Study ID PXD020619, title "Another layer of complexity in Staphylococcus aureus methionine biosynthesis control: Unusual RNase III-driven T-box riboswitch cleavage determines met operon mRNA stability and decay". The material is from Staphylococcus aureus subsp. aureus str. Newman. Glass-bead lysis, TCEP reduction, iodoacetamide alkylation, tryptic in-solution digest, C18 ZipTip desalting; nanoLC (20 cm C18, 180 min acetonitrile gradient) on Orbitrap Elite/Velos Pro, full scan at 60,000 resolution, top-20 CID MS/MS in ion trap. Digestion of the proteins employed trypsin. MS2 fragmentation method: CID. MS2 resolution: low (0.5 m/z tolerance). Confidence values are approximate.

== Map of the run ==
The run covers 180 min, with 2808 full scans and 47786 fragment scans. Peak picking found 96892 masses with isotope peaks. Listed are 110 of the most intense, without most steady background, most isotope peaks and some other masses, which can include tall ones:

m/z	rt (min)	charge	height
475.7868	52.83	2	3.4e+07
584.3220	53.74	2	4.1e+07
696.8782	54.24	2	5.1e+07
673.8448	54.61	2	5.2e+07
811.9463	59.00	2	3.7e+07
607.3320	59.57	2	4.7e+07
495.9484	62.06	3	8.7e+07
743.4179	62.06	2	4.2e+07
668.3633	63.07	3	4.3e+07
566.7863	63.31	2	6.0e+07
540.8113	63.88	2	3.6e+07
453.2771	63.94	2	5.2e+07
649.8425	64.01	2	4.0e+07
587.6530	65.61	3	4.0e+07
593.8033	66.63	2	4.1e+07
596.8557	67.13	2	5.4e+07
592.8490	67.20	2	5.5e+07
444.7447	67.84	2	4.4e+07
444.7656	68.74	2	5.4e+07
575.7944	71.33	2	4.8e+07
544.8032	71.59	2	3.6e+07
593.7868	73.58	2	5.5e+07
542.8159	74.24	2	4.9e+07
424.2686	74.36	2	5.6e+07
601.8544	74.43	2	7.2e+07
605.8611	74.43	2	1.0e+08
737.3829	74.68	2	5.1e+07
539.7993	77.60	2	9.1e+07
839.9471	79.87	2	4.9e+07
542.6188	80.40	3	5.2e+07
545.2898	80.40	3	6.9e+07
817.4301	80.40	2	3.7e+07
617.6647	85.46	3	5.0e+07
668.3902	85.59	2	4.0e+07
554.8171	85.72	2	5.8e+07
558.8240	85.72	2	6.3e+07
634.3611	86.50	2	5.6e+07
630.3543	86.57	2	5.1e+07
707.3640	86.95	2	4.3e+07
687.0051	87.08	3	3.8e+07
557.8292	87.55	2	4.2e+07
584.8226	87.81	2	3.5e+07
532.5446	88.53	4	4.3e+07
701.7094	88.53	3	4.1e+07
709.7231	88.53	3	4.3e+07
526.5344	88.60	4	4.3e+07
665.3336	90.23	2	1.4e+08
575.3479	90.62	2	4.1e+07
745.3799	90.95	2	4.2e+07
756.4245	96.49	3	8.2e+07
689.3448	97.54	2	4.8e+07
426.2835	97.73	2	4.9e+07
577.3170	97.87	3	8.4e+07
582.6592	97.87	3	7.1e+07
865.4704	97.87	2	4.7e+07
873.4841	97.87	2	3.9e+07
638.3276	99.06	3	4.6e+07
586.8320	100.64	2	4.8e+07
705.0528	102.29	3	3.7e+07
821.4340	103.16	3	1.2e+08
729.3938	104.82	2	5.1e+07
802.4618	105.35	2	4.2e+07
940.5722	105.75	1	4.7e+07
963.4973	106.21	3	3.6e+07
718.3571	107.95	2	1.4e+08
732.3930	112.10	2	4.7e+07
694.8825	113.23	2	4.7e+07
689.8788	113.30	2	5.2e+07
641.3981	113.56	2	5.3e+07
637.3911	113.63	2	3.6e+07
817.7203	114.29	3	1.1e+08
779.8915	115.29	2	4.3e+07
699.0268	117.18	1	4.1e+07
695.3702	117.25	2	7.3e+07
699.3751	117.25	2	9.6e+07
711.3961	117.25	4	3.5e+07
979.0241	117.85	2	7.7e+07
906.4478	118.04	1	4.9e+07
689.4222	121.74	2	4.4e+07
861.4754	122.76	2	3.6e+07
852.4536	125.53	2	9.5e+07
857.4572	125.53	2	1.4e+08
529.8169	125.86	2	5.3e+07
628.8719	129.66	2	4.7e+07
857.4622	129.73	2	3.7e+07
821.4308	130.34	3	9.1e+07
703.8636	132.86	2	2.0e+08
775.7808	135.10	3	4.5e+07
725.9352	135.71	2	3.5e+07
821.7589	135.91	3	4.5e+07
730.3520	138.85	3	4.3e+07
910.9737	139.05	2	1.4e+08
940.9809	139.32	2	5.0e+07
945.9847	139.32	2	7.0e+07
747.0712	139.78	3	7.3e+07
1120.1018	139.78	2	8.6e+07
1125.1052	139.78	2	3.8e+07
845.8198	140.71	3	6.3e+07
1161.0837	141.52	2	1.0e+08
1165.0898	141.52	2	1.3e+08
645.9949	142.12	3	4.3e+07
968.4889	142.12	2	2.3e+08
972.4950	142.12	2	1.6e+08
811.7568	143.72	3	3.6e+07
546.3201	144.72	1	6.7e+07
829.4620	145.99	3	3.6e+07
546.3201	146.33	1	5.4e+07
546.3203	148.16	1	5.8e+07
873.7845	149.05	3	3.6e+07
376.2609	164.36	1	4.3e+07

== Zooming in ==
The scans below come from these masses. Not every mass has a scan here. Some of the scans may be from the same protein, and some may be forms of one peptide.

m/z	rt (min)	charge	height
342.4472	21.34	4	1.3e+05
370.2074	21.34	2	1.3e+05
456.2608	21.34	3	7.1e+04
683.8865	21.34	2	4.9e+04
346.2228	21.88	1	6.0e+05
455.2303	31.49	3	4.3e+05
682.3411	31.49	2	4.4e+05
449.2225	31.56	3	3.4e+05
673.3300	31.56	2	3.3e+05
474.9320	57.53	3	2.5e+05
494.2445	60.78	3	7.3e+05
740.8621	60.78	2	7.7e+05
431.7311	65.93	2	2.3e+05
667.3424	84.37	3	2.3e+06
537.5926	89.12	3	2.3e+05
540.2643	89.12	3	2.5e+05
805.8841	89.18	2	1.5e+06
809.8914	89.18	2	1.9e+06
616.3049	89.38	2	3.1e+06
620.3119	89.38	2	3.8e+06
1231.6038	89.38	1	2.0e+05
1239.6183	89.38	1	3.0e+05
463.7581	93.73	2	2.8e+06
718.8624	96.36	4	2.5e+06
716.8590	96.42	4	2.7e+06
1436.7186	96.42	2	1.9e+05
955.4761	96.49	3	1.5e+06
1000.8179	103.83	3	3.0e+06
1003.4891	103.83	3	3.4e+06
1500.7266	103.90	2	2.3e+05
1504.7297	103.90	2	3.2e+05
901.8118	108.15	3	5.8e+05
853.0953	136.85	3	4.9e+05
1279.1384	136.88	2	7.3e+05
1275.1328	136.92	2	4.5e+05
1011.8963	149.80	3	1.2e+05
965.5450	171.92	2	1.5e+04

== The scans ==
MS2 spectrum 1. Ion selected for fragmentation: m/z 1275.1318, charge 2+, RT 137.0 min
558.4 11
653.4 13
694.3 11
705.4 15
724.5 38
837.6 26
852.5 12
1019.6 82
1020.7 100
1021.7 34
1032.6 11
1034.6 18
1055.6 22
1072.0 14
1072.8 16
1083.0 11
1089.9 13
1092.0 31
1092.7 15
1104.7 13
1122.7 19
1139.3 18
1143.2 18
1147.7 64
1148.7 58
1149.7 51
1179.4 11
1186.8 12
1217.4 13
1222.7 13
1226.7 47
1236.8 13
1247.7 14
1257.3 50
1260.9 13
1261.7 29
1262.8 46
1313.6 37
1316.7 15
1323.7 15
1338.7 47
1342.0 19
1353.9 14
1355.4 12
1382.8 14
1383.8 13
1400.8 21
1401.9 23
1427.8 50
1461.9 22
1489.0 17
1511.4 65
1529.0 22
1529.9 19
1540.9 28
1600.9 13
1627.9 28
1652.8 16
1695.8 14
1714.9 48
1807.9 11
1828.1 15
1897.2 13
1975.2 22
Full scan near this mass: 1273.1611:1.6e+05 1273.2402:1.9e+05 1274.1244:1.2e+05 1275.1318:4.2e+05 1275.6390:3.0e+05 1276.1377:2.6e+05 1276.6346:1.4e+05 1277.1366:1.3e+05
Peptide: QFIGEFISSLNSPEYIANQYTK
Confidence in the match: 99%
From: Peptidase M16 family protein (NWMN_1188, A0A0H3K8A8)
Peaks accounted for: [(558.4, "b5-NH3+"), (653.4, "y5+"), (705.4, "b6-NH3+"), (724.5, "y6+"), (837.6, "y7+"), (1104.7, "b10-H2O+"), (1122.7, "b10+"), (1226.7, "y10+"), (1236.8, "b11+"), (1313.6, "y11+"), (1323.7, "b12+"), (1427.8, "y12+"), (1540.9, "y13+"), (1627.9, "y14+"), (1695.8, "b15-NH3+"), (1714.9, "y15+"), (1828.1, "y16+"), (1897.2, "b17+"), (1975.2, "y17+")]

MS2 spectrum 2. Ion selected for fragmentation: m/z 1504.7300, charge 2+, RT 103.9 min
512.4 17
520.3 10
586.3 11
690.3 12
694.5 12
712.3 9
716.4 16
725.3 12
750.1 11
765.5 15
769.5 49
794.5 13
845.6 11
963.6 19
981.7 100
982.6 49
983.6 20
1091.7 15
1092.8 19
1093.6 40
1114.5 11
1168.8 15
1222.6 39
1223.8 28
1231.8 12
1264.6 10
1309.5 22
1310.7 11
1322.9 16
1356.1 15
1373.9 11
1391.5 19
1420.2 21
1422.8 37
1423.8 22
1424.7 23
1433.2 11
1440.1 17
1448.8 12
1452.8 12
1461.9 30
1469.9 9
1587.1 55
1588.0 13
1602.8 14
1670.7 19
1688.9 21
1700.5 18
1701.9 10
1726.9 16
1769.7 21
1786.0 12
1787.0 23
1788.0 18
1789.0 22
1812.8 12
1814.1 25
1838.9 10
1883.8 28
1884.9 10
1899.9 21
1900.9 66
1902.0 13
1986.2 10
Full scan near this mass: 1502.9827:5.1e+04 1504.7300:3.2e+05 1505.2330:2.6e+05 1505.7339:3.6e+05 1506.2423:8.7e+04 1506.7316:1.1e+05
Peptide: NNAGTGHAALC[Carbamidomethyl]ELNYTVLQPDGSIDIEK[Label:13C(6)15N(2)]
Confidence in the match: 90%
From: Probable malate:quinone oxidoreductase 2 (mqo2, P65424)
Peaks accounted for: [(512.4, "y4+"), (694.5, "y6-H2O+"), (712.3, "y6+"), (769.5, "y7+"), (794.5, "b9+"), (963.6, "y9-H2O+"), (981.7, "y9+"), (982.6, "y9+ isotope"), (1091.7, "y10-H2O+"), (1222.6, "y11+"), (1309.5, "b13+"), (1422.8, "y13+"), (1670.7, "b16-NH3+"), (1769.7, "b17-NH3+"), (1787.0, "b17+"), (1788.0, "b17+ isotope"), (1812.8, "y16+"), (1899.9, "b18+")]

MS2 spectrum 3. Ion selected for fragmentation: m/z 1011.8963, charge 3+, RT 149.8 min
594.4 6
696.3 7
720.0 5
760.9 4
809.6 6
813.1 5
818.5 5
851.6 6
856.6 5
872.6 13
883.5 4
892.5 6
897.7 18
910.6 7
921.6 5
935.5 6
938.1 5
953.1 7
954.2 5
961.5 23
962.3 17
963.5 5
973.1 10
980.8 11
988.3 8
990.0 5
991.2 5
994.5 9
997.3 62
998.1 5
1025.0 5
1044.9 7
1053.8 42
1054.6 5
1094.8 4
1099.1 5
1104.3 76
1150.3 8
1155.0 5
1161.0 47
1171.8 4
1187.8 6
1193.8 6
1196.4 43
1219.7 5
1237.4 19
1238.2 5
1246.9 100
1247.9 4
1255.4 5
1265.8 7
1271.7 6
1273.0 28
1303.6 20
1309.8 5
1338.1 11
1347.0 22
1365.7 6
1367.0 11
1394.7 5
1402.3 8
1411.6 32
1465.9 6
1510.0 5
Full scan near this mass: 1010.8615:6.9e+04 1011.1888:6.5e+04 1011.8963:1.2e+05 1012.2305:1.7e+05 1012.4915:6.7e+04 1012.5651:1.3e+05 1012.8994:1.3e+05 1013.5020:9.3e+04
Peptide: VLESLTALTIAQSFSQLIDDEINQIK[Label:13C(6)15N(2)]K[Label:13C(6)15N(2)]
Confidence in the match: 90%
From: Uncharacterized protein (NWMN_0413, A0A0H3KAX8)
Peaks accounted for: [(809.6, "b8-H2O+"), (897.7, "y15++"), (910.6, "b9-H2O+"), (961.5, "y16++"), (973.1, "y26-H2O+++"), (997.3, "y17++"), (1053.8, "y18++"), (1104.3, "y19++"), (1161.0, "y20++"), (1196.4, "y21++"), (1246.9, "y22++"), (1303.6, "y23++"), (1338.1, "y24-H2O++ or y24-NH3++"), (1347.0, "y24++"), (1411.6, "y25++")]

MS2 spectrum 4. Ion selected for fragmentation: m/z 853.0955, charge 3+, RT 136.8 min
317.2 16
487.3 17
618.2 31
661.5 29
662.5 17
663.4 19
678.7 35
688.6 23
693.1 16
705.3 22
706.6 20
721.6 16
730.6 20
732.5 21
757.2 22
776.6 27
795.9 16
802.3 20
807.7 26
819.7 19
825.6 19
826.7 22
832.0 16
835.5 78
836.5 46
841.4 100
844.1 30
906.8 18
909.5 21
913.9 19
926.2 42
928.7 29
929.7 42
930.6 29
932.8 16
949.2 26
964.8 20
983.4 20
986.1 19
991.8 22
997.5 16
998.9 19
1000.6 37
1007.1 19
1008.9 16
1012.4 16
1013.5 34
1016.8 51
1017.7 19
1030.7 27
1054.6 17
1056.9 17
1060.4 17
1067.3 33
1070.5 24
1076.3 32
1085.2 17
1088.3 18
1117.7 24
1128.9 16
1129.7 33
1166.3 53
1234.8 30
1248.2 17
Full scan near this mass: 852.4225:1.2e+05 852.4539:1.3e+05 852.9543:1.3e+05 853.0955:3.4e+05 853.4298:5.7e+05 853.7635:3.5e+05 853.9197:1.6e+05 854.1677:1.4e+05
Peptide: QFIGEFISSLNSPEYIANQYTK[Label:13C(6)15N(2)]
Confidence in the match: 60%
From: Peptidase M16 family protein (NWMN_1188, A0A0H3K8A8), if the peptide is right
Peaks accounted for: [(661.5, "y5+ or y11++"), (705.3, "b6-NH3+"), (732.5, "y6+"), (835.5, "b7+"), (836.5, "b7+ isotope"), (913.9, "b16++"), (949.2, "b17++"), (1056.9, "y18++"), (1085.2, "y19++"), (1234.8, "y10+")]

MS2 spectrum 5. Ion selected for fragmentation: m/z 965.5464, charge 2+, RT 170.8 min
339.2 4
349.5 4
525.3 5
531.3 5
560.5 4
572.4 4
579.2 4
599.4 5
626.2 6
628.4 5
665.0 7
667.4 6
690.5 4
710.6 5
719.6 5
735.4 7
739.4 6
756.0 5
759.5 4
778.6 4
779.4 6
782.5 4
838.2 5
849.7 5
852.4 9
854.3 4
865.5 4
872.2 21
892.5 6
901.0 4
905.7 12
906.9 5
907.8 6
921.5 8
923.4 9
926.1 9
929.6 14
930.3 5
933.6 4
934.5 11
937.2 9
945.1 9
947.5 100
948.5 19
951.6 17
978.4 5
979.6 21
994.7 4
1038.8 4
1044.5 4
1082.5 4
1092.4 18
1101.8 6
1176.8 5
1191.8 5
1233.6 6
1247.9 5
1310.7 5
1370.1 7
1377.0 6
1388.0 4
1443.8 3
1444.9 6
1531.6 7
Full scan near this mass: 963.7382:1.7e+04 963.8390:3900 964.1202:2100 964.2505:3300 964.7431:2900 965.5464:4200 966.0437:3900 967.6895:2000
Peptide: DIVLIGAGVLSTTFGSMLK[Label:13C(6)15N(2)]
Confidence in the match: 99%
From: Probable malate:quinone oxidoreductase 2 (mqo2, P65424)
Peaks accounted for: [(525.3, "y5-H2O+"), (690.5, "y6+"), (739.4, "b8+"), (892.5, "y8+"), (933.6, "b10-H2O+"), (951.6, "b10+"), (979.6, "y9+"), (1038.8, "b11+"), (1092.4, "y10+"), (1191.8, "y11+"), (1377.0, "y14+"), (1388.0, "b14+"), (1444.9, "b15+")]

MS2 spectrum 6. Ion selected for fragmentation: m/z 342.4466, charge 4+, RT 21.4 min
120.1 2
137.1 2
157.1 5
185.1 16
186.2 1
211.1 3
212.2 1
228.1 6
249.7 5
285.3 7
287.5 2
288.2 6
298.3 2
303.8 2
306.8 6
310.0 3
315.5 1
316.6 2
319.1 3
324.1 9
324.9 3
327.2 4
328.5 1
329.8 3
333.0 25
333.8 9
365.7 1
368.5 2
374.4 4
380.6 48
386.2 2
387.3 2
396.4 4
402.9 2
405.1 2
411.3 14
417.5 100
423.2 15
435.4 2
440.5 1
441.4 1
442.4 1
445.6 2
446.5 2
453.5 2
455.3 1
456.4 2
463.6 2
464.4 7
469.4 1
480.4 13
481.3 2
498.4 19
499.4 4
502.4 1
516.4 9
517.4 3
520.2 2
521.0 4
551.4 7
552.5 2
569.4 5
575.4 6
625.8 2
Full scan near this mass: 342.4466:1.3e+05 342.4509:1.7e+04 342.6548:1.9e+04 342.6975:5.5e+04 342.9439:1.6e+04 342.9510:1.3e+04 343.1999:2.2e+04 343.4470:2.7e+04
Peptide: VQVIK[Label:13C(6)15N(2)]DTPEHGK[Label:13C(6)15N(2)]
Confidence in the match: 99%
From: Probable malate:quinone oxidoreductase 2 (mqo2, P65424)
Peaks accounted for: [(137.1, "y1-H2O+"), (211.1, "b2-NH3+"), (228.1, "b2+"), (327.2, "b3+"), (380.6, "y10+++"), (396.4, "y7++"), (417.5, "y11-H2O+++"), (423.2, "b4-NH3+ or y11+++"), (464.4, "y8++"), (521.0, "y9++"), (575.4, "y5+")]

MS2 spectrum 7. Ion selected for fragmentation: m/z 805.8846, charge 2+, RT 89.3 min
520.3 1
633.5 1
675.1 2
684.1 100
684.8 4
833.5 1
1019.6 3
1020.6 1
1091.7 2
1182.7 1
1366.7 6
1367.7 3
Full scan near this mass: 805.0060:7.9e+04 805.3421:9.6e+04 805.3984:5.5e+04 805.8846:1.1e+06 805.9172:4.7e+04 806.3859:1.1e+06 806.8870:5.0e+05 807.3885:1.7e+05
Peptide: MIPSYGESLIEDEK
Confidence in the match: 90%
From: Probable malate:quinone oxidoreductase 2 (mqo2, P65424)
Peaks accounted for: [(520.3, "y4+"), (633.5, "y5+"), (675.1, "y12-H2O++"), (684.1, "y12++"), (833.5, "y7+"), (1019.6, "y9+"), (1020.6, "y9+ isotope"), (1091.7, "b10+"), (1182.7, "y10+"), (1366.7, "y12+"), (1367.7, "y12+ isotope")]

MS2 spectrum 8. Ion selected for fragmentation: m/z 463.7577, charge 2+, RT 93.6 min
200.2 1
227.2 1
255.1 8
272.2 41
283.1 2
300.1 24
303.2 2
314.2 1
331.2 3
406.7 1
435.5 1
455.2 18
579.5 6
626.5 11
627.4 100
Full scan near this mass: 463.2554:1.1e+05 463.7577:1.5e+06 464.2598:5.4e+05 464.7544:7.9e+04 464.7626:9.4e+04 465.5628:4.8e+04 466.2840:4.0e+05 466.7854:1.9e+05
Peptide: WIPLMMK[Label:13C(6)15N(2)]
Confidence in the match: 30%
From: Probable malate:quinone oxidoreductase 2 (mqo2, P65424), if the peptide is right
Peaks accounted for: [(272.2, "a2+"), (300.1, "b2+"), (627.4, "y5+")]

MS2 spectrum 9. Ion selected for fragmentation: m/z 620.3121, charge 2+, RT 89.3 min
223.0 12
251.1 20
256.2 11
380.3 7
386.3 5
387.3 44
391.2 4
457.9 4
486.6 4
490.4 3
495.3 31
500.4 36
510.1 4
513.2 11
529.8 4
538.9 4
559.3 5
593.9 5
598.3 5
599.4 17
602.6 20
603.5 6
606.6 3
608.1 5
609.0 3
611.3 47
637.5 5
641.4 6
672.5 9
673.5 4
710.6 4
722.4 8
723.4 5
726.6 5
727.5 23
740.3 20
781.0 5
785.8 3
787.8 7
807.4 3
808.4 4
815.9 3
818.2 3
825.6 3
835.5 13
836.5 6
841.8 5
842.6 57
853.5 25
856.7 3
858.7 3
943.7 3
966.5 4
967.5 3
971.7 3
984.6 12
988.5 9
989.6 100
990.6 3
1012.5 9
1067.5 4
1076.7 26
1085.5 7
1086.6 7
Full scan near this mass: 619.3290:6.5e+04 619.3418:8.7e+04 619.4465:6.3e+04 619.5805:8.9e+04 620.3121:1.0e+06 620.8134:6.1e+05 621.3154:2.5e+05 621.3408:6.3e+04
Peptide: YSFDQVIMTK[Label:13C(6)15N(2)]
Confidence in the match: 99%
From: Probable malate:quinone oxidoreductase 2 (mqo2, P65424)
Peaks accounted for: [(251.1, "b2+"), (256.2, "y2+"), (380.3, "b3-H2O+"), (387.3, "y3+"), (495.3, "b4-H2O+ or y8++"), (500.4, "y4+"), (513.2, "b4+"), (538.9, "y9++"), (599.4, "y5+"), (611.3, "precursor-H2O++"), (641.4, "b5+"), (722.4, "b6-H2O+"), (727.5, "y6+"), (740.3, "b6+"), (835.5, "b7-H2O+"), (842.6, "y7+"), (853.5, "b7+"), (966.5, "b8-H2O+"), (984.6, "b8+"), (989.6, "y8+"), (990.6, "y8+ isotope"), (1067.5, "b9-H2O+"), (1076.7, "y9+")]

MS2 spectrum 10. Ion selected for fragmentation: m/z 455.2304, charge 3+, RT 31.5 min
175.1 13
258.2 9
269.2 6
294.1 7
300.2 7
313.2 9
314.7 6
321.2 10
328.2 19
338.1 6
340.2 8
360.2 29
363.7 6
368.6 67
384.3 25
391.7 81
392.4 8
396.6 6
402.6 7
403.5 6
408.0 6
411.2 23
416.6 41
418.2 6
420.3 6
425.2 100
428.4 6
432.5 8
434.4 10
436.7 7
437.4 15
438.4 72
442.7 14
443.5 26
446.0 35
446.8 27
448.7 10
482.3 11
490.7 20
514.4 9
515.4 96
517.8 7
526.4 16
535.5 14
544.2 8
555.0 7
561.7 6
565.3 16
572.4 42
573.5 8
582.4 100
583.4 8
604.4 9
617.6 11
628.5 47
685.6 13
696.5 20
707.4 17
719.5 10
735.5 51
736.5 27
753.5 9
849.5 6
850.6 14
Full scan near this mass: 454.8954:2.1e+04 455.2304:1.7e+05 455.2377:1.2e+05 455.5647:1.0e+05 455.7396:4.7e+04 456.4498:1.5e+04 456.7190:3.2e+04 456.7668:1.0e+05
Peptide: GR[Label:13C(6)15N(4)]EDNPGIMAASK[Label:13C(6)15N(2)]
Confidence in the match: 99%
From: Probable malate:quinone oxidoreductase 2 (mqo2, P65424)
Peaks accounted for: [(258.2, "y5++"), (313.2, "y3+"), (314.7, "y6++"), (340.2, "b6++"), (368.6, "b7++"), (384.3, "y4+"), (391.7, "y8++"), (425.2, "b8++"), (448.7, "y9++"), (490.7, "b9++"), (515.4, "y5+"), (526.4, "b10++"), (565.3, "b5-NH3+"), (582.4, "b5+"), (583.4, "b5+ isotope"), (628.5, "y6+"), (685.6, "y7+"), (849.5, "b8+")]

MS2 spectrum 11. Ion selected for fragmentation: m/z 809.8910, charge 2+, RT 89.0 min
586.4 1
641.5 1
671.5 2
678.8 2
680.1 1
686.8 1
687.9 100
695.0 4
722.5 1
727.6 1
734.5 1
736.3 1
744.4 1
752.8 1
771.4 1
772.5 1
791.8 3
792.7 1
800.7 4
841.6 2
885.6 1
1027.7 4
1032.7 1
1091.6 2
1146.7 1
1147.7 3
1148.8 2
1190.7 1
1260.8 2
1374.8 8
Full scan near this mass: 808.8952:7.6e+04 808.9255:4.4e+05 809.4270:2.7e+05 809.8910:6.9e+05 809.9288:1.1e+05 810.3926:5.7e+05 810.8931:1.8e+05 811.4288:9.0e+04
Relative to scan 7, the neutral mass is about 8.01 Da heavier. Shared peaks include scan 7's b10+. Shifted by that mass, divided by the ion's charge: that scan's y5+ to 641.5, y9+ to 1027.7, y12+ to 1374.8, y12++ to 687.9.
Peptide: MIPSYGESLIEDEK[Label:13C(6)15N(2)]
Confidence in the match: 99%
From: Probable malate:quinone oxidoreductase 2 (mqo2, P65424)
Peaks accounted for: [(641.5, "y5+"), (687.9, "y12++"), (1027.7, "y9+"), (1091.6, "b10+"), (1374.8, "y12+")]

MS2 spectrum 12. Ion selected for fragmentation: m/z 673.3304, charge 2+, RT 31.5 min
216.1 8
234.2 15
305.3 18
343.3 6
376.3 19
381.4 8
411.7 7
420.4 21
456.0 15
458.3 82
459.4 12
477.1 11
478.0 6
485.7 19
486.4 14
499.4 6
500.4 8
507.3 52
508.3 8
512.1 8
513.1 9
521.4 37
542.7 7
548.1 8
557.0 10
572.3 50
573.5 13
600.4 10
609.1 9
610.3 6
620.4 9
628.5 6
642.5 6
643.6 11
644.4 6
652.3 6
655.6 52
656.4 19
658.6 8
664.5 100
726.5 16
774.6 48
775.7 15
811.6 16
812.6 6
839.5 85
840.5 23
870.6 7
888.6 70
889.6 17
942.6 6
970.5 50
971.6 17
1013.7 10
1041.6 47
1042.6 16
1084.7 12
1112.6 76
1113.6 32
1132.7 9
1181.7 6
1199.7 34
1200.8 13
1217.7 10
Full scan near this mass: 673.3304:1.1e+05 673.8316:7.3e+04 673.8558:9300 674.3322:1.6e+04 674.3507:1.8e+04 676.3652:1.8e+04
Peptide: GREDNPGIMAASK
Confidence in the match: 99%
From: Probable malate:quinone oxidoreductase 2 (mqo2, P65424)
Peaks accounted for: [(234.2, "y2+"), (305.3, "y3+"), (343.3, "b3+"), (376.3, "y4+"), (420.4, "b8++"), (458.3, "b4+"), (459.4, "b4+ isotope"), (507.3, "y5+"), (508.3, "y5+ isotope"), (521.4, "b10++"), (557.0, "b11++"), (572.3, "b5+"), (573.5, "b5+ isotope"), (600.4, "b12++"), (620.4, "y6+"), (652.3, "b6-NH3+"), (664.5, "precursor-H2O++"), (726.5, "b7+"), (774.6, "y8+"), (775.7, "y8+ isotope"), (811.6, "a8+"), (839.5, "b8+"), (840.5, "b8+ isotope"), (870.6, "y9-H2O+"), (888.6, "y9+"), (889.6, "y9+ isotope"), (942.6, "a9+"), (970.5, "b9+"), (971.6, "b9+ isotope"), (1041.6, "b10+"), (1042.6, "b10+ isotope"), (1084.7, "a11+"), (1112.6, "b11+"), (1113.6, "b11+ isotope"), (1132.7, "y11+"), (1181.7, "b12-H2O+"), (1199.7, "b12+"), (1200.8, "b12+ isotope")]

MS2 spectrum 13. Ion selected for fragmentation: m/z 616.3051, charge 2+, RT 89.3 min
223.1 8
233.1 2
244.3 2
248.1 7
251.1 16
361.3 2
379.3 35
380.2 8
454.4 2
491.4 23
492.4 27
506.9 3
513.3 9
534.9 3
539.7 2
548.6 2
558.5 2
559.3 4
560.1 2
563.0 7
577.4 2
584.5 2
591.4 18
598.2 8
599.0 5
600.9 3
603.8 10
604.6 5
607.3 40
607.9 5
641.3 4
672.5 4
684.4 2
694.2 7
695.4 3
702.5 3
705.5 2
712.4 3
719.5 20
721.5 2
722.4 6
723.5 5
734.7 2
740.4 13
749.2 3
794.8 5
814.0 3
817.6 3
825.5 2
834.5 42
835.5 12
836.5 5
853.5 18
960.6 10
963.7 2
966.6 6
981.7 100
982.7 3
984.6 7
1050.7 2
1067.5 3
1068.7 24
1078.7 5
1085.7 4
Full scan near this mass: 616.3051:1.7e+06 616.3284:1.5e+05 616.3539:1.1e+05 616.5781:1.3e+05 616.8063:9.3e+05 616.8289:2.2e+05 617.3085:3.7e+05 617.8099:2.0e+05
Relative to scan 9, the neutral mass is about 8.01 Da lighter. Recurring here: that scan's b2+, b4+, b5+, b6+, b7+ and b8+. Moved by the same mass: that scan's y2+ to 248.1, y3+ to 379.3, y4+ to 492.4, y5+ to 591.4, y6+ to 719.5.
Peptide: YSFDQVIMTK
Confidence in the match: 99%
From: Probable malate:quinone oxidoreductase 2 (mqo2, P65424)
Peaks accounted for: [(223.1, "a2+"), (233.1, "b2-H2O+"), (248.1, "y2+"), (251.1, "b2+"), (361.3, "y3-H2O+"), (379.3, "y3+"), (491.4, "y8++"), (492.4, "y4+"), (513.3, "b4+"), (534.9, "y9++"), (591.4, "y5+"), (607.3, "precursor-H2O++"), (641.3, "b5+"), (702.5, "y6-NH3+"), (712.4, "a6+"), (719.5, "y6+"), (722.4, "b6-H2O+"), (740.4, "b6+"), (817.6, "y7-NH3+"), (825.5, "a7+"), (834.5, "y7+"), (853.5, "b7+"), (966.6, "b8-H2O+"), (981.7, "y8+"), (982.7, "y8+ isotope"), (984.6, "b8+"), (1067.5, "b9-H2O+"), (1068.7, "y9+"), (1085.7, "b9+")]

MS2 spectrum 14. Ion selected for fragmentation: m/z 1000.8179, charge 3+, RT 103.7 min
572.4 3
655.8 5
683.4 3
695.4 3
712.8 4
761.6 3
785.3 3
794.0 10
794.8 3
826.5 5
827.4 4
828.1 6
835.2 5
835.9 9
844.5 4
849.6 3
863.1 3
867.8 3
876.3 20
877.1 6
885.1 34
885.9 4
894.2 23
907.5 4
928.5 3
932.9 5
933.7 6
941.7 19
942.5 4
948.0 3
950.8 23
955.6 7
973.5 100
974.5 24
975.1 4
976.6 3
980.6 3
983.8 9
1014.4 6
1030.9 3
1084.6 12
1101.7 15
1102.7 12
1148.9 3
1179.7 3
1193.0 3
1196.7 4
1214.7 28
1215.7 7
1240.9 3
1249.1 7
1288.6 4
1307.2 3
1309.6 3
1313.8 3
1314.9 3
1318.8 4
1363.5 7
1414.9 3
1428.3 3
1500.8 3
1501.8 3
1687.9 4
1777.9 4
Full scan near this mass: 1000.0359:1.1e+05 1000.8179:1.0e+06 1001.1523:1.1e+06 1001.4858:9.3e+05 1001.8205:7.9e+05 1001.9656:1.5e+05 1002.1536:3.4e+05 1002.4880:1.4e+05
Against scan 2, this peptide measures about 8.01 Da lighter. Shared peaks include scan 2's b13+. Moved by the same mass: that scan's y9+ to 973.5, y11+ to 1214.7, y13+ to 1414.9.
Peptide: NNAGTGHAALC[Carbamidomethyl]ELNYTVLQPDGSIDIEK
Confidence in the match: 99%
From: Probable malate:quinone oxidoreductase 2 (mqo2, P65424)
Peaks accounted for: [(794.0, "b15++"), (844.5, "b16++"), (876.3, "y8+"), (885.1, "b17-H2O++"), (894.2, "b17++ or y16-H2O++"), (907.5, "b10+"), (941.7, "b18-H2O++"), (950.8, "b18++"), (973.5, "y9+"), (974.5, "y9+ isotope"), (1084.6, "y10-NH3+"), (1101.7, "y10+"), (1102.7, "y10+ isotope"), (1214.7, "y11+"), (1215.7, "y11+ isotope"), (1249.1, "b24++"), (1309.6, "b13+"), (1414.9, "y13+"), (1687.9, "b16+")]

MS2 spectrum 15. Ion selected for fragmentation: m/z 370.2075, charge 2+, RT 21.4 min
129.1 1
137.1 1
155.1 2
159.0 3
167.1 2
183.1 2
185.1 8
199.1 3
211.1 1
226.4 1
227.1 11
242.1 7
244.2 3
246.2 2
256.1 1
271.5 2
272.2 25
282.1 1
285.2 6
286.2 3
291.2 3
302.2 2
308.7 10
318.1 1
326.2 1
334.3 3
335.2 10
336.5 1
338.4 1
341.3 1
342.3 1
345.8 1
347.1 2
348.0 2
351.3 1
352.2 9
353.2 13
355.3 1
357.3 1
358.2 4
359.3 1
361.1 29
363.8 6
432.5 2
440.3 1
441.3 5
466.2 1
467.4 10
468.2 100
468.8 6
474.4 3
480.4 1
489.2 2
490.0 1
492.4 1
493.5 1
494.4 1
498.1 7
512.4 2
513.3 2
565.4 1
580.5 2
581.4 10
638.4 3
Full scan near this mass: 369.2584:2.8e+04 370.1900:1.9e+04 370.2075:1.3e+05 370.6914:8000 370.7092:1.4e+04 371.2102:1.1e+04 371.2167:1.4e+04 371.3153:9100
Peptide: TGIPESK[Label:13C(6)15N(2)]
Confidence in the match: 98%
From: Probable malate:quinone oxidoreductase 2 (mqo2, P65424)
Peaks accounted for: [(159.0, "b2+"), (242.1, "y2+"), (244.2, "a3+"), (272.2, "b3+"), (291.2, "y5++"), (352.2, "b4-NH3+"), (353.2, "y3-H2O+"), (361.1, "precursor-H2O++"), (468.2, "y4+"), (498.1, "b5+"), (581.4, "y5+"), (638.4, "y6+")]

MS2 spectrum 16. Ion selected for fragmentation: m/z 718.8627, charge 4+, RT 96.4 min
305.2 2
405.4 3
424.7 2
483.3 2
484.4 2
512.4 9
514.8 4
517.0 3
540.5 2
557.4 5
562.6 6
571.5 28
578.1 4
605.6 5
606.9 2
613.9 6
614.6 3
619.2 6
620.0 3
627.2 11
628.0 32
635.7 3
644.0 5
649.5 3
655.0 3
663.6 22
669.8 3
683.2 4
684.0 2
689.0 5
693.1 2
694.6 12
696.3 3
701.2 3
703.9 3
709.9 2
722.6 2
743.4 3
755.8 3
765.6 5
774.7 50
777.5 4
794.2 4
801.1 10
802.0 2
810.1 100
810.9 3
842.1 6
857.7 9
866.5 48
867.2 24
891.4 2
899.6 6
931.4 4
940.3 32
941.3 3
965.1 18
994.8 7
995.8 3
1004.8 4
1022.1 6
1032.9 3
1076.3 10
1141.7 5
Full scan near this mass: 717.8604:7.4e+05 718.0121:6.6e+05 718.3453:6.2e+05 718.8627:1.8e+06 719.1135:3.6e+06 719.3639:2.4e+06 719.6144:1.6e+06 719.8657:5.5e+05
Peptide: HLGGFPISGQFLAC[Carbamidomethyl]TNPQVIEQHDAK[Label:13C(6)15N(2)]
Confidence in the match: 99%
From: Probable malate:quinone oxidoreductase 2 (mqo2, P65424)
Peaks accounted for: [(512.4, "b5+"), (571.5, "b11++"), (627.2, "y16+++"), (628.0, "b12++"), (663.6, "b13++"), (694.6, "y12++ or a7+"), (722.6, "b7+"), (743.4, "b14++"), (774.7, "y13++"), (801.1, "y14-H2O++"), (810.1, "y14++"), (857.7, "y15-H2O++"), (866.5, "b9+ or y15++"), (899.6, "b17++"), (940.3, "y16++"), (1076.3, "y19++"), (1141.7, "b11+")]

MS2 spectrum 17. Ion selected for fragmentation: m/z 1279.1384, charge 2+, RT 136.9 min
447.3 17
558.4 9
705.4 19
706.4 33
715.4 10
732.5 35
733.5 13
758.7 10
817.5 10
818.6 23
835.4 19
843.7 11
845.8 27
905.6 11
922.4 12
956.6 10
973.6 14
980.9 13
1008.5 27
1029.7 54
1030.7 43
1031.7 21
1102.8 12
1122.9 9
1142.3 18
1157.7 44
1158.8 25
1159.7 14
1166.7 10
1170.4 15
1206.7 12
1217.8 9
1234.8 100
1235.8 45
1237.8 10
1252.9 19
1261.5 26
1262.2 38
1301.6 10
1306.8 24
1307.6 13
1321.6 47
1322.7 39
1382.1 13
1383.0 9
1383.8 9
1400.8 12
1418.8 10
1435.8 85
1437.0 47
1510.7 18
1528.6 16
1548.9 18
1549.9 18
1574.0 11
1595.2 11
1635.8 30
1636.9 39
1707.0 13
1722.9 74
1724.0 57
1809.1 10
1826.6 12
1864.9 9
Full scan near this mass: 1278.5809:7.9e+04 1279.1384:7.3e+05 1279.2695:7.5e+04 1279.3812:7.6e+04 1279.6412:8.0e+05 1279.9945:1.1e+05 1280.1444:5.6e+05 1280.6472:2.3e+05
Compared with scan 1, this peptide measures about 8.01 Da heavier. Moved by the same mass: scan 1's y6+ to 732.5, y10+ to 1234.8, y11+ to 1321.6, y12+ to 1435.8, y13+ to 1548.9.
Peptide: QFIGEFISSLNSPEYIANQYTK[Label:13C(6)15N(2)]
Confidence in the match: 90%
From: Peptidase M16 family protein (NWMN_1188, A0A0H3K8A8)
Peaks accounted for: [(558.4, "b5-NH3+"), (705.4, "b6-NH3+"), (715.4, "y6-NH3+"), (732.5, "y6+"), (733.5, "y6+ isotope"), (817.5, "b7-H2O+"), (818.6, "y14++ or b7-NH3+"), (835.4, "b7+"), (905.6, "b8-NH3+"), (922.4, "b8+"), (1008.5, "y8+"), (1234.8, "y10+"), (1235.8, "y10+ isotope"), (1306.8, "b12-NH3+"), (1307.6, "b12-NH3+ isotope"), (1321.6, "y11+"), (1322.7, "y11+ isotope"), (1418.8, "y12-NH3+"), (1435.8, "y12+"), (1437.0, "y12+ isotope"), (1548.9, "y13+"), (1635.8, "y14+"), (1722.9, "y15+"), (1724.0, "y15+ isotope"), (1809.1, "b16-NH3+")]

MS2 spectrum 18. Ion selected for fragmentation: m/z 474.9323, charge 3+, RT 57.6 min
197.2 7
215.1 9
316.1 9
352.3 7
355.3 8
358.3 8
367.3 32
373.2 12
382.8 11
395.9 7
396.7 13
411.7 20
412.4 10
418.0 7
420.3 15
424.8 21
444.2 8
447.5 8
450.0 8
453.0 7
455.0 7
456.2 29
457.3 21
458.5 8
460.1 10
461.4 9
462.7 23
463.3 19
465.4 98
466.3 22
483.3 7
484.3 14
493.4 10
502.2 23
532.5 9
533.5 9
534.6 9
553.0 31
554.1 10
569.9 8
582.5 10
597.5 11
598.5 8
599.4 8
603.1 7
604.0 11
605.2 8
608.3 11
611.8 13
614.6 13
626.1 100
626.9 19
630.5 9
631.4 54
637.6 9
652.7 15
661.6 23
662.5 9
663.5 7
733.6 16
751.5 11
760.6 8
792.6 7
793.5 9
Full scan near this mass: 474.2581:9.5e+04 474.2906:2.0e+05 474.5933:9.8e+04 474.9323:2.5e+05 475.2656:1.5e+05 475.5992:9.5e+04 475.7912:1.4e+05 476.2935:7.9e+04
Peptide: AK[Label:13C(6)15N(2)]VINEEFEISK[Label:13C(6)15N(2)]
Confidence in the match: 99%
From: Probable malate:quinone oxidoreductase 2 (mqo2, P65424)
Peaks accounted for: [(355.3, "y3+"), (396.7, "b7++"), (420.3, "b4+"), (484.3, "y4+"), (502.2, "y8++"), (608.3, "y10++"), (626.1, "b11-H2O++"), (631.4, "y5+"), (760.6, "y6+"), (792.6, "b7+")]

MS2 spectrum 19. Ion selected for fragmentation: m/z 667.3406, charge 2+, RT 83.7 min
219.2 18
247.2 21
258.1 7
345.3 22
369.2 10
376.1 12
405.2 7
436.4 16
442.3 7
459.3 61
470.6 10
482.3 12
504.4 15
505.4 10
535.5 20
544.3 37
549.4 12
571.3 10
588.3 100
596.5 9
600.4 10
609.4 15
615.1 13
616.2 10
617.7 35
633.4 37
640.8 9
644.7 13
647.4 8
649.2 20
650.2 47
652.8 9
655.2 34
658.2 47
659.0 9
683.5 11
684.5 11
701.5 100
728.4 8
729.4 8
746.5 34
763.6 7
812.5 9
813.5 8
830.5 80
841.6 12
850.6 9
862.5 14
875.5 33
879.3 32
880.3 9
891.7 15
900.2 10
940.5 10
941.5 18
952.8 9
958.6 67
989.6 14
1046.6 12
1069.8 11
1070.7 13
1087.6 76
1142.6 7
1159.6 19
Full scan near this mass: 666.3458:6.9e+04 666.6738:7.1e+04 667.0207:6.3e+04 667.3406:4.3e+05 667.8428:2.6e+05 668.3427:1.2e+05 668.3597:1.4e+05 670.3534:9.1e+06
Peptide: VFEQELENGLR
Confidence in the match: 99%
From: Peptidase M16 family protein (NWMN_1188, A0A0H3K8A8)
Peaks accounted for: [(219.2, "a2+"), (247.2, "b2+"), (345.3, "y3+"), (376.1, "b3+"), (442.3, "y4-NH3+"), (459.3, "y4+"), (504.4, "b4+"), (544.3, "y9++"), (571.3, "y5-NH3+"), (588.3, "y5+"), (617.7, "y10++"), (633.4, "b5+"), (658.2, "precursor-H2O++"), (684.5, "y6-NH3+"), (701.5, "y6+"), (728.4, "b6-H2O+"), (746.5, "b6+"), (812.5, "y7-H2O+"), (830.5, "y7+"), (875.5, "b7+"), (941.5, "y8-NH3+"), (958.6, "y8+"), (989.6, "b8+"), (1046.6, "b9+"), (1087.6, "y9+"), (1142.6, "b10-NH3+"), (1159.6, "b10+")]

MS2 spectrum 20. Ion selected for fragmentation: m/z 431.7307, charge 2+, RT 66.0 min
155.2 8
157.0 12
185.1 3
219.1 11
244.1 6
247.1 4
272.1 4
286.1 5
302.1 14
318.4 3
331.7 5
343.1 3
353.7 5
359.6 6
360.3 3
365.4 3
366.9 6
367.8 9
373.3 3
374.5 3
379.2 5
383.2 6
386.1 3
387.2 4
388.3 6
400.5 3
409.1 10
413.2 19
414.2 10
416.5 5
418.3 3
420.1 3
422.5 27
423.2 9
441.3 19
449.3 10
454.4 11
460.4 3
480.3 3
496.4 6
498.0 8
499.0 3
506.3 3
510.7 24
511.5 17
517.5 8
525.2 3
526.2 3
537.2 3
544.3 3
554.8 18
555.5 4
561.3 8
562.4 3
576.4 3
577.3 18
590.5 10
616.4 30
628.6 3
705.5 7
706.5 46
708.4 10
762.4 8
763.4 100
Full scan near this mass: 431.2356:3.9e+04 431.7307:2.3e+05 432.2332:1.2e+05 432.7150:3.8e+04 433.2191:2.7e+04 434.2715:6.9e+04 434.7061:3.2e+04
Peptide: VGEQFFK[Label:13C(6)15N(2)]
Confidence in the match: 99%
From: DUF1672 domain-containing protein (E1948_07460, A0AAE2ZXE0)
Peaks accounted for: [(155.2, "y1+"), (157.0, "b2+"), (286.1, "b3+"), (302.1, "y2+"), (449.3, "y3+"), (544.3, "b5-NH3+"), (561.3, "b5+"), (562.4, "b5+ isotope"), (577.3, "y4+"), (706.5, "y5+"), (708.4, "b6+"), (763.4, "y6+")]

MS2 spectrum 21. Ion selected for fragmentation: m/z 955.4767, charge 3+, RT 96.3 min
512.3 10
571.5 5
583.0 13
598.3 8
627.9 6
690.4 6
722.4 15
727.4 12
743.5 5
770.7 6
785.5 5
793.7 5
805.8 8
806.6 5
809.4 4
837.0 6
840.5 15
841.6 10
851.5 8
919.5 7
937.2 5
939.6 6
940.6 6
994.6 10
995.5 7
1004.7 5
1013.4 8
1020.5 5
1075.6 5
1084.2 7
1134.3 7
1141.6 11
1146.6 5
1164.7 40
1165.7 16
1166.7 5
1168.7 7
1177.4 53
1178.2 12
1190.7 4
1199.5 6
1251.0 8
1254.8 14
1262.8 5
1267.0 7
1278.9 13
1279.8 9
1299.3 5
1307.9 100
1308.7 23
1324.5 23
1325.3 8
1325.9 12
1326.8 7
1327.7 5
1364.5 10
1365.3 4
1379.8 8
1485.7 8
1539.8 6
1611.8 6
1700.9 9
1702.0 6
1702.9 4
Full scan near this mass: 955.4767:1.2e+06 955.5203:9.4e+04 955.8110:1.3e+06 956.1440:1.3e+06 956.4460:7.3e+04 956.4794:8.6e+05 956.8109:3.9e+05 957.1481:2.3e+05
Relative to scan 16, the neutral mass is about 8.01 Da lighter. The peaks in common include scan 16's b5+, b7+, b11+, b11++, b12++ and b14++. Moved by the same mass, divided by the ion's charge: scan 16's y13++ to 770.7.
Peptide: HLGGFPISGQFLAC[Carbamidomethyl]TNPQVIEQHDAK
Confidence in the match: 99%
From: Probable malate:quinone oxidoreductase 2 (mqo2, P65424)
Peaks accounted for: [(512.3, "b5+"), (571.5, "b11++"), (583.0, "y10++"), (598.3, "y5+"), (627.9, "b12++"), (690.4, "y12++"), (722.4, "b7+"), (727.4, "y6+"), (743.5, "b14++"), (770.7, "y13++"), (809.4, "b8+"), (840.5, "y7+"), (841.6, "y7+ isotope"), (939.6, "y8+"), (994.6, "b10+"), (995.5, "b10+ isotope"), (1134.3, "b21++"), (1141.6, "b11+"), (1146.6, "y10-H2O+"), (1164.7, "y10+"), (1165.7, "y10+ isotope"), (1177.4, "y21++"), (1251.0, "y22++"), (1254.8, "b12+"), (1307.9, "y24++"), (1324.5, "b24++"), (1364.5, "y25++"), (1379.8, "y12+"), (1485.7, "b14+"), (1539.8, "y13+"), (1700.9, "b16+"), (1702.0, "b16+ isotope")]

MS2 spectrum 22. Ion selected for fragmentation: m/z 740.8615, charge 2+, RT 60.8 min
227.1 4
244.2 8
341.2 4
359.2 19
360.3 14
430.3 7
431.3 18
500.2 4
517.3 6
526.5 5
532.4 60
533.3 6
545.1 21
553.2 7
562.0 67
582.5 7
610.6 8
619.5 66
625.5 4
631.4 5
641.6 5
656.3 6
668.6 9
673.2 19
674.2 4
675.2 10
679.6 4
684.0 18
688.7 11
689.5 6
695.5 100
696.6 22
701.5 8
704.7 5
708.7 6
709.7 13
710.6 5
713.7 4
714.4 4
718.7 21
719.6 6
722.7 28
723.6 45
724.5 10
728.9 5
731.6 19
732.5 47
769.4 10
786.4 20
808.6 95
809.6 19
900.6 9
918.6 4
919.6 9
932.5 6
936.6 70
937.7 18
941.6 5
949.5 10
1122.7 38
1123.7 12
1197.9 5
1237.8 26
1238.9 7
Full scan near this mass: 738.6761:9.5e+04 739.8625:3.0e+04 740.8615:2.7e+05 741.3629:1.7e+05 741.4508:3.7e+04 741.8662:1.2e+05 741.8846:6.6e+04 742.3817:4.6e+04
Peptide: NEDWQLYTAGKR
Confidence in the match: 99%
From: Probable malate:quinone oxidoreductase 2 (mqo2, P65424)
Peaks accounted for: [(227.1, "b2-NH3+"), (244.2, "b2+"), (341.2, "b3-H2O+"), (359.2, "b3+"), (360.3, "y3+"), (431.3, "y4+"), (517.3, "a4+"), (532.4, "y5+"), (533.3, "y5+ isotope"), (562.0, "y9++"), (610.6, "y10-H2O++"), (619.5, "y10++"), (656.3, "b5-NH3+"), (673.2, "b5+"), (674.2, "b5+ isotope"), (675.2, "y11-H2O++"), (684.0, "y11++"), (695.5, "y6+"), (696.6, "y6+ isotope"), (769.4, "b6-NH3+"), (786.4, "b6+"), (808.6, "y7+"), (809.6, "y7+ isotope"), (918.6, "y8-H2O+"), (919.6, "y8-NH3+"), (932.5, "b7-NH3+"), (936.6, "y8+"), (937.7, "y8+ isotope"), (949.5, "b7+"), (1122.7, "y9+"), (1123.7, "y9+ isotope"), (1237.8, "y10+"), (1238.9, "y10+ isotope")]

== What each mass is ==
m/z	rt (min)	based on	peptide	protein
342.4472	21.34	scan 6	VQVIK[Label:13C(6)15N(2)]DTPEHGK[Label:13C(6)15N(2)]	mqo2
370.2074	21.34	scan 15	TGIPESK[Label:13C(6)15N(2)]	mqo2
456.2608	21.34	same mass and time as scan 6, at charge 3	VQVIK[Label:13C(6)15N(2)]DTPEHGK[Label:13C(6)15N(2)]	mqo2
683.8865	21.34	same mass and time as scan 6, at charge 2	VQVIK[Label:13C(6)15N(2)]DTPEHGK[Label:13C(6)15N(2)]	mqo2
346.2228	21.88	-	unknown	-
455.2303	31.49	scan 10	GR[Label:13C(6)15N(4)]EDNPGIMAASK[Label:13C(6)15N(2)]	mqo2
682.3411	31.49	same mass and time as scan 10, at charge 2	GR[Label:13C(6)15N(4)]EDNPGIMAASK[Label:13C(6)15N(2)]	mqo2
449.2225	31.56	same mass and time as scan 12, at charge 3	GREDNPGIMAASK	mqo2
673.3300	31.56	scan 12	GREDNPGIMAASK	mqo2
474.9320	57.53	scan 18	AK[Label:13C(6)15N(2)]VINEEFEISK[Label:13C(6)15N(2)]	mqo2
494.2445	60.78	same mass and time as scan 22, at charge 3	NEDWQLYTAGKR	mqo2
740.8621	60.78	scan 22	NEDWQLYTAGKR	mqo2
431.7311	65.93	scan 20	VGEQFFK[Label:13C(6)15N(2)]	DUF1672 domain-containing protein (A0AAE2ZXE0)
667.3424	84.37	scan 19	VFEQELENGLR	Peptidase M16 family protein (A0A0H3K8A8)
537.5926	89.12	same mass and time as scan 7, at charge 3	MIPSYGESLIEDEK	mqo2
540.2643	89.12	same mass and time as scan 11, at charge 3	MIPSYGESLIEDEK[Label:13C(6)15N(2)]	mqo2
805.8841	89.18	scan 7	MIPSYGESLIEDEK	mqo2
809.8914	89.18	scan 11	MIPSYGESLIEDEK[Label:13C(6)15N(2)]	mqo2
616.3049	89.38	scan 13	YSFDQVIMTK	mqo2
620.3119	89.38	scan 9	YSFDQVIMTK[Label:13C(6)15N(2)]	mqo2
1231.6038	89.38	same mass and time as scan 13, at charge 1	YSFDQVIMTK	mqo2
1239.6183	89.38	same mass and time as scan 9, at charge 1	YSFDQVIMTK[Label:13C(6)15N(2)]	mqo2
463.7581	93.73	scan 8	WIPLMMK[Label:13C(6)15N(2)] (only a guess)	mqo2, if the peptide is right
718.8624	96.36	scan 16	HLGGFPISGQFLAC[Carbamidomethyl]TNPQVIEQHDAK[Label:13C(6)15N(2)]	mqo2
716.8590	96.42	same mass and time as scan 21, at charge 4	HLGGFPISGQFLAC[Carbamidomethyl]TNPQVIEQHDAK	mqo2
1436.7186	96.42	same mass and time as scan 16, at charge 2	HLGGFPISGQFLAC[Carbamidomethyl]TNPQVIEQHDAK[Label:13C(6)15N(2)]	mqo2
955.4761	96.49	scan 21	HLGGFPISGQFLAC[Carbamidomethyl]TNPQVIEQHDAK	mqo2
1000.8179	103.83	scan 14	NNAGTGHAALC[Carbamidomethyl]ELNYTVLQPDGSIDIEK	mqo2
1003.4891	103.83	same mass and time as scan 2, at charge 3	NNAGTGHAALC[Carbamidomethyl]ELNYTVLQPDGSIDIEK[Label:13C(6)15N(2)]	mqo2
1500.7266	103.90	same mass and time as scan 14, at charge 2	NNAGTGHAALC[Carbamidomethyl]ELNYTVLQPDGSIDIEK	mqo2
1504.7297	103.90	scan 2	NNAGTGHAALC[Carbamidomethyl]ELNYTVLQPDGSIDIEK[Label:13C(6)15N(2)]	mqo2
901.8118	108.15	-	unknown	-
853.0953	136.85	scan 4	QFIGEFISSLNSPEYIANQYTK[Label:13C(6)15N(2)] (uncertain)	Peptidase M16 family protein (A0A0H3K8A8), if the peptide is right
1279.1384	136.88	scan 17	QFIGEFISSLNSPEYIANQYTK[Label:13C(6)15N(2)]	Peptidase M16 family protein (A0A0H3K8A8)
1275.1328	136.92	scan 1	QFIGEFISSLNSPEYIANQYTK	Peptidase M16 family protein (A0A0H3K8A8)
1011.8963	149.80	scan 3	VLESLTALTIAQSFSQLIDDEINQIK[Label:13C(6)15N(2)]K[Label:13C(6)15N(2)]	Uncharacterized protein (A0A0H3KAX8)
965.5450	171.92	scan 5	DIVLIGAGVLSTTFGSMLK[Label:13C(6)15N(2)]	mqo2

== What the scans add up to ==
- Scans 1, 17 and 19: 2 peptides of Peptidase M16 family protein (NWMN_1188, A0A0H3K8A8). These scans cover residues 13-23 and 362-383 of its 428 residues. Scan 4 may belong here too.
- Scans 2, 5, 6, 7, 9, 10, 11, 12, 13, 14, 15, 16, 18, 21 and 22: 10 peptides of Probable malate:quinone oxidoreductase 2 (mqo2, P65424). These scans cover residues 8-26, 52-91, 163-175, 255-287, 361-370, 386-409 and 465-478 of its 498 residues. Scan 8 may belong here too.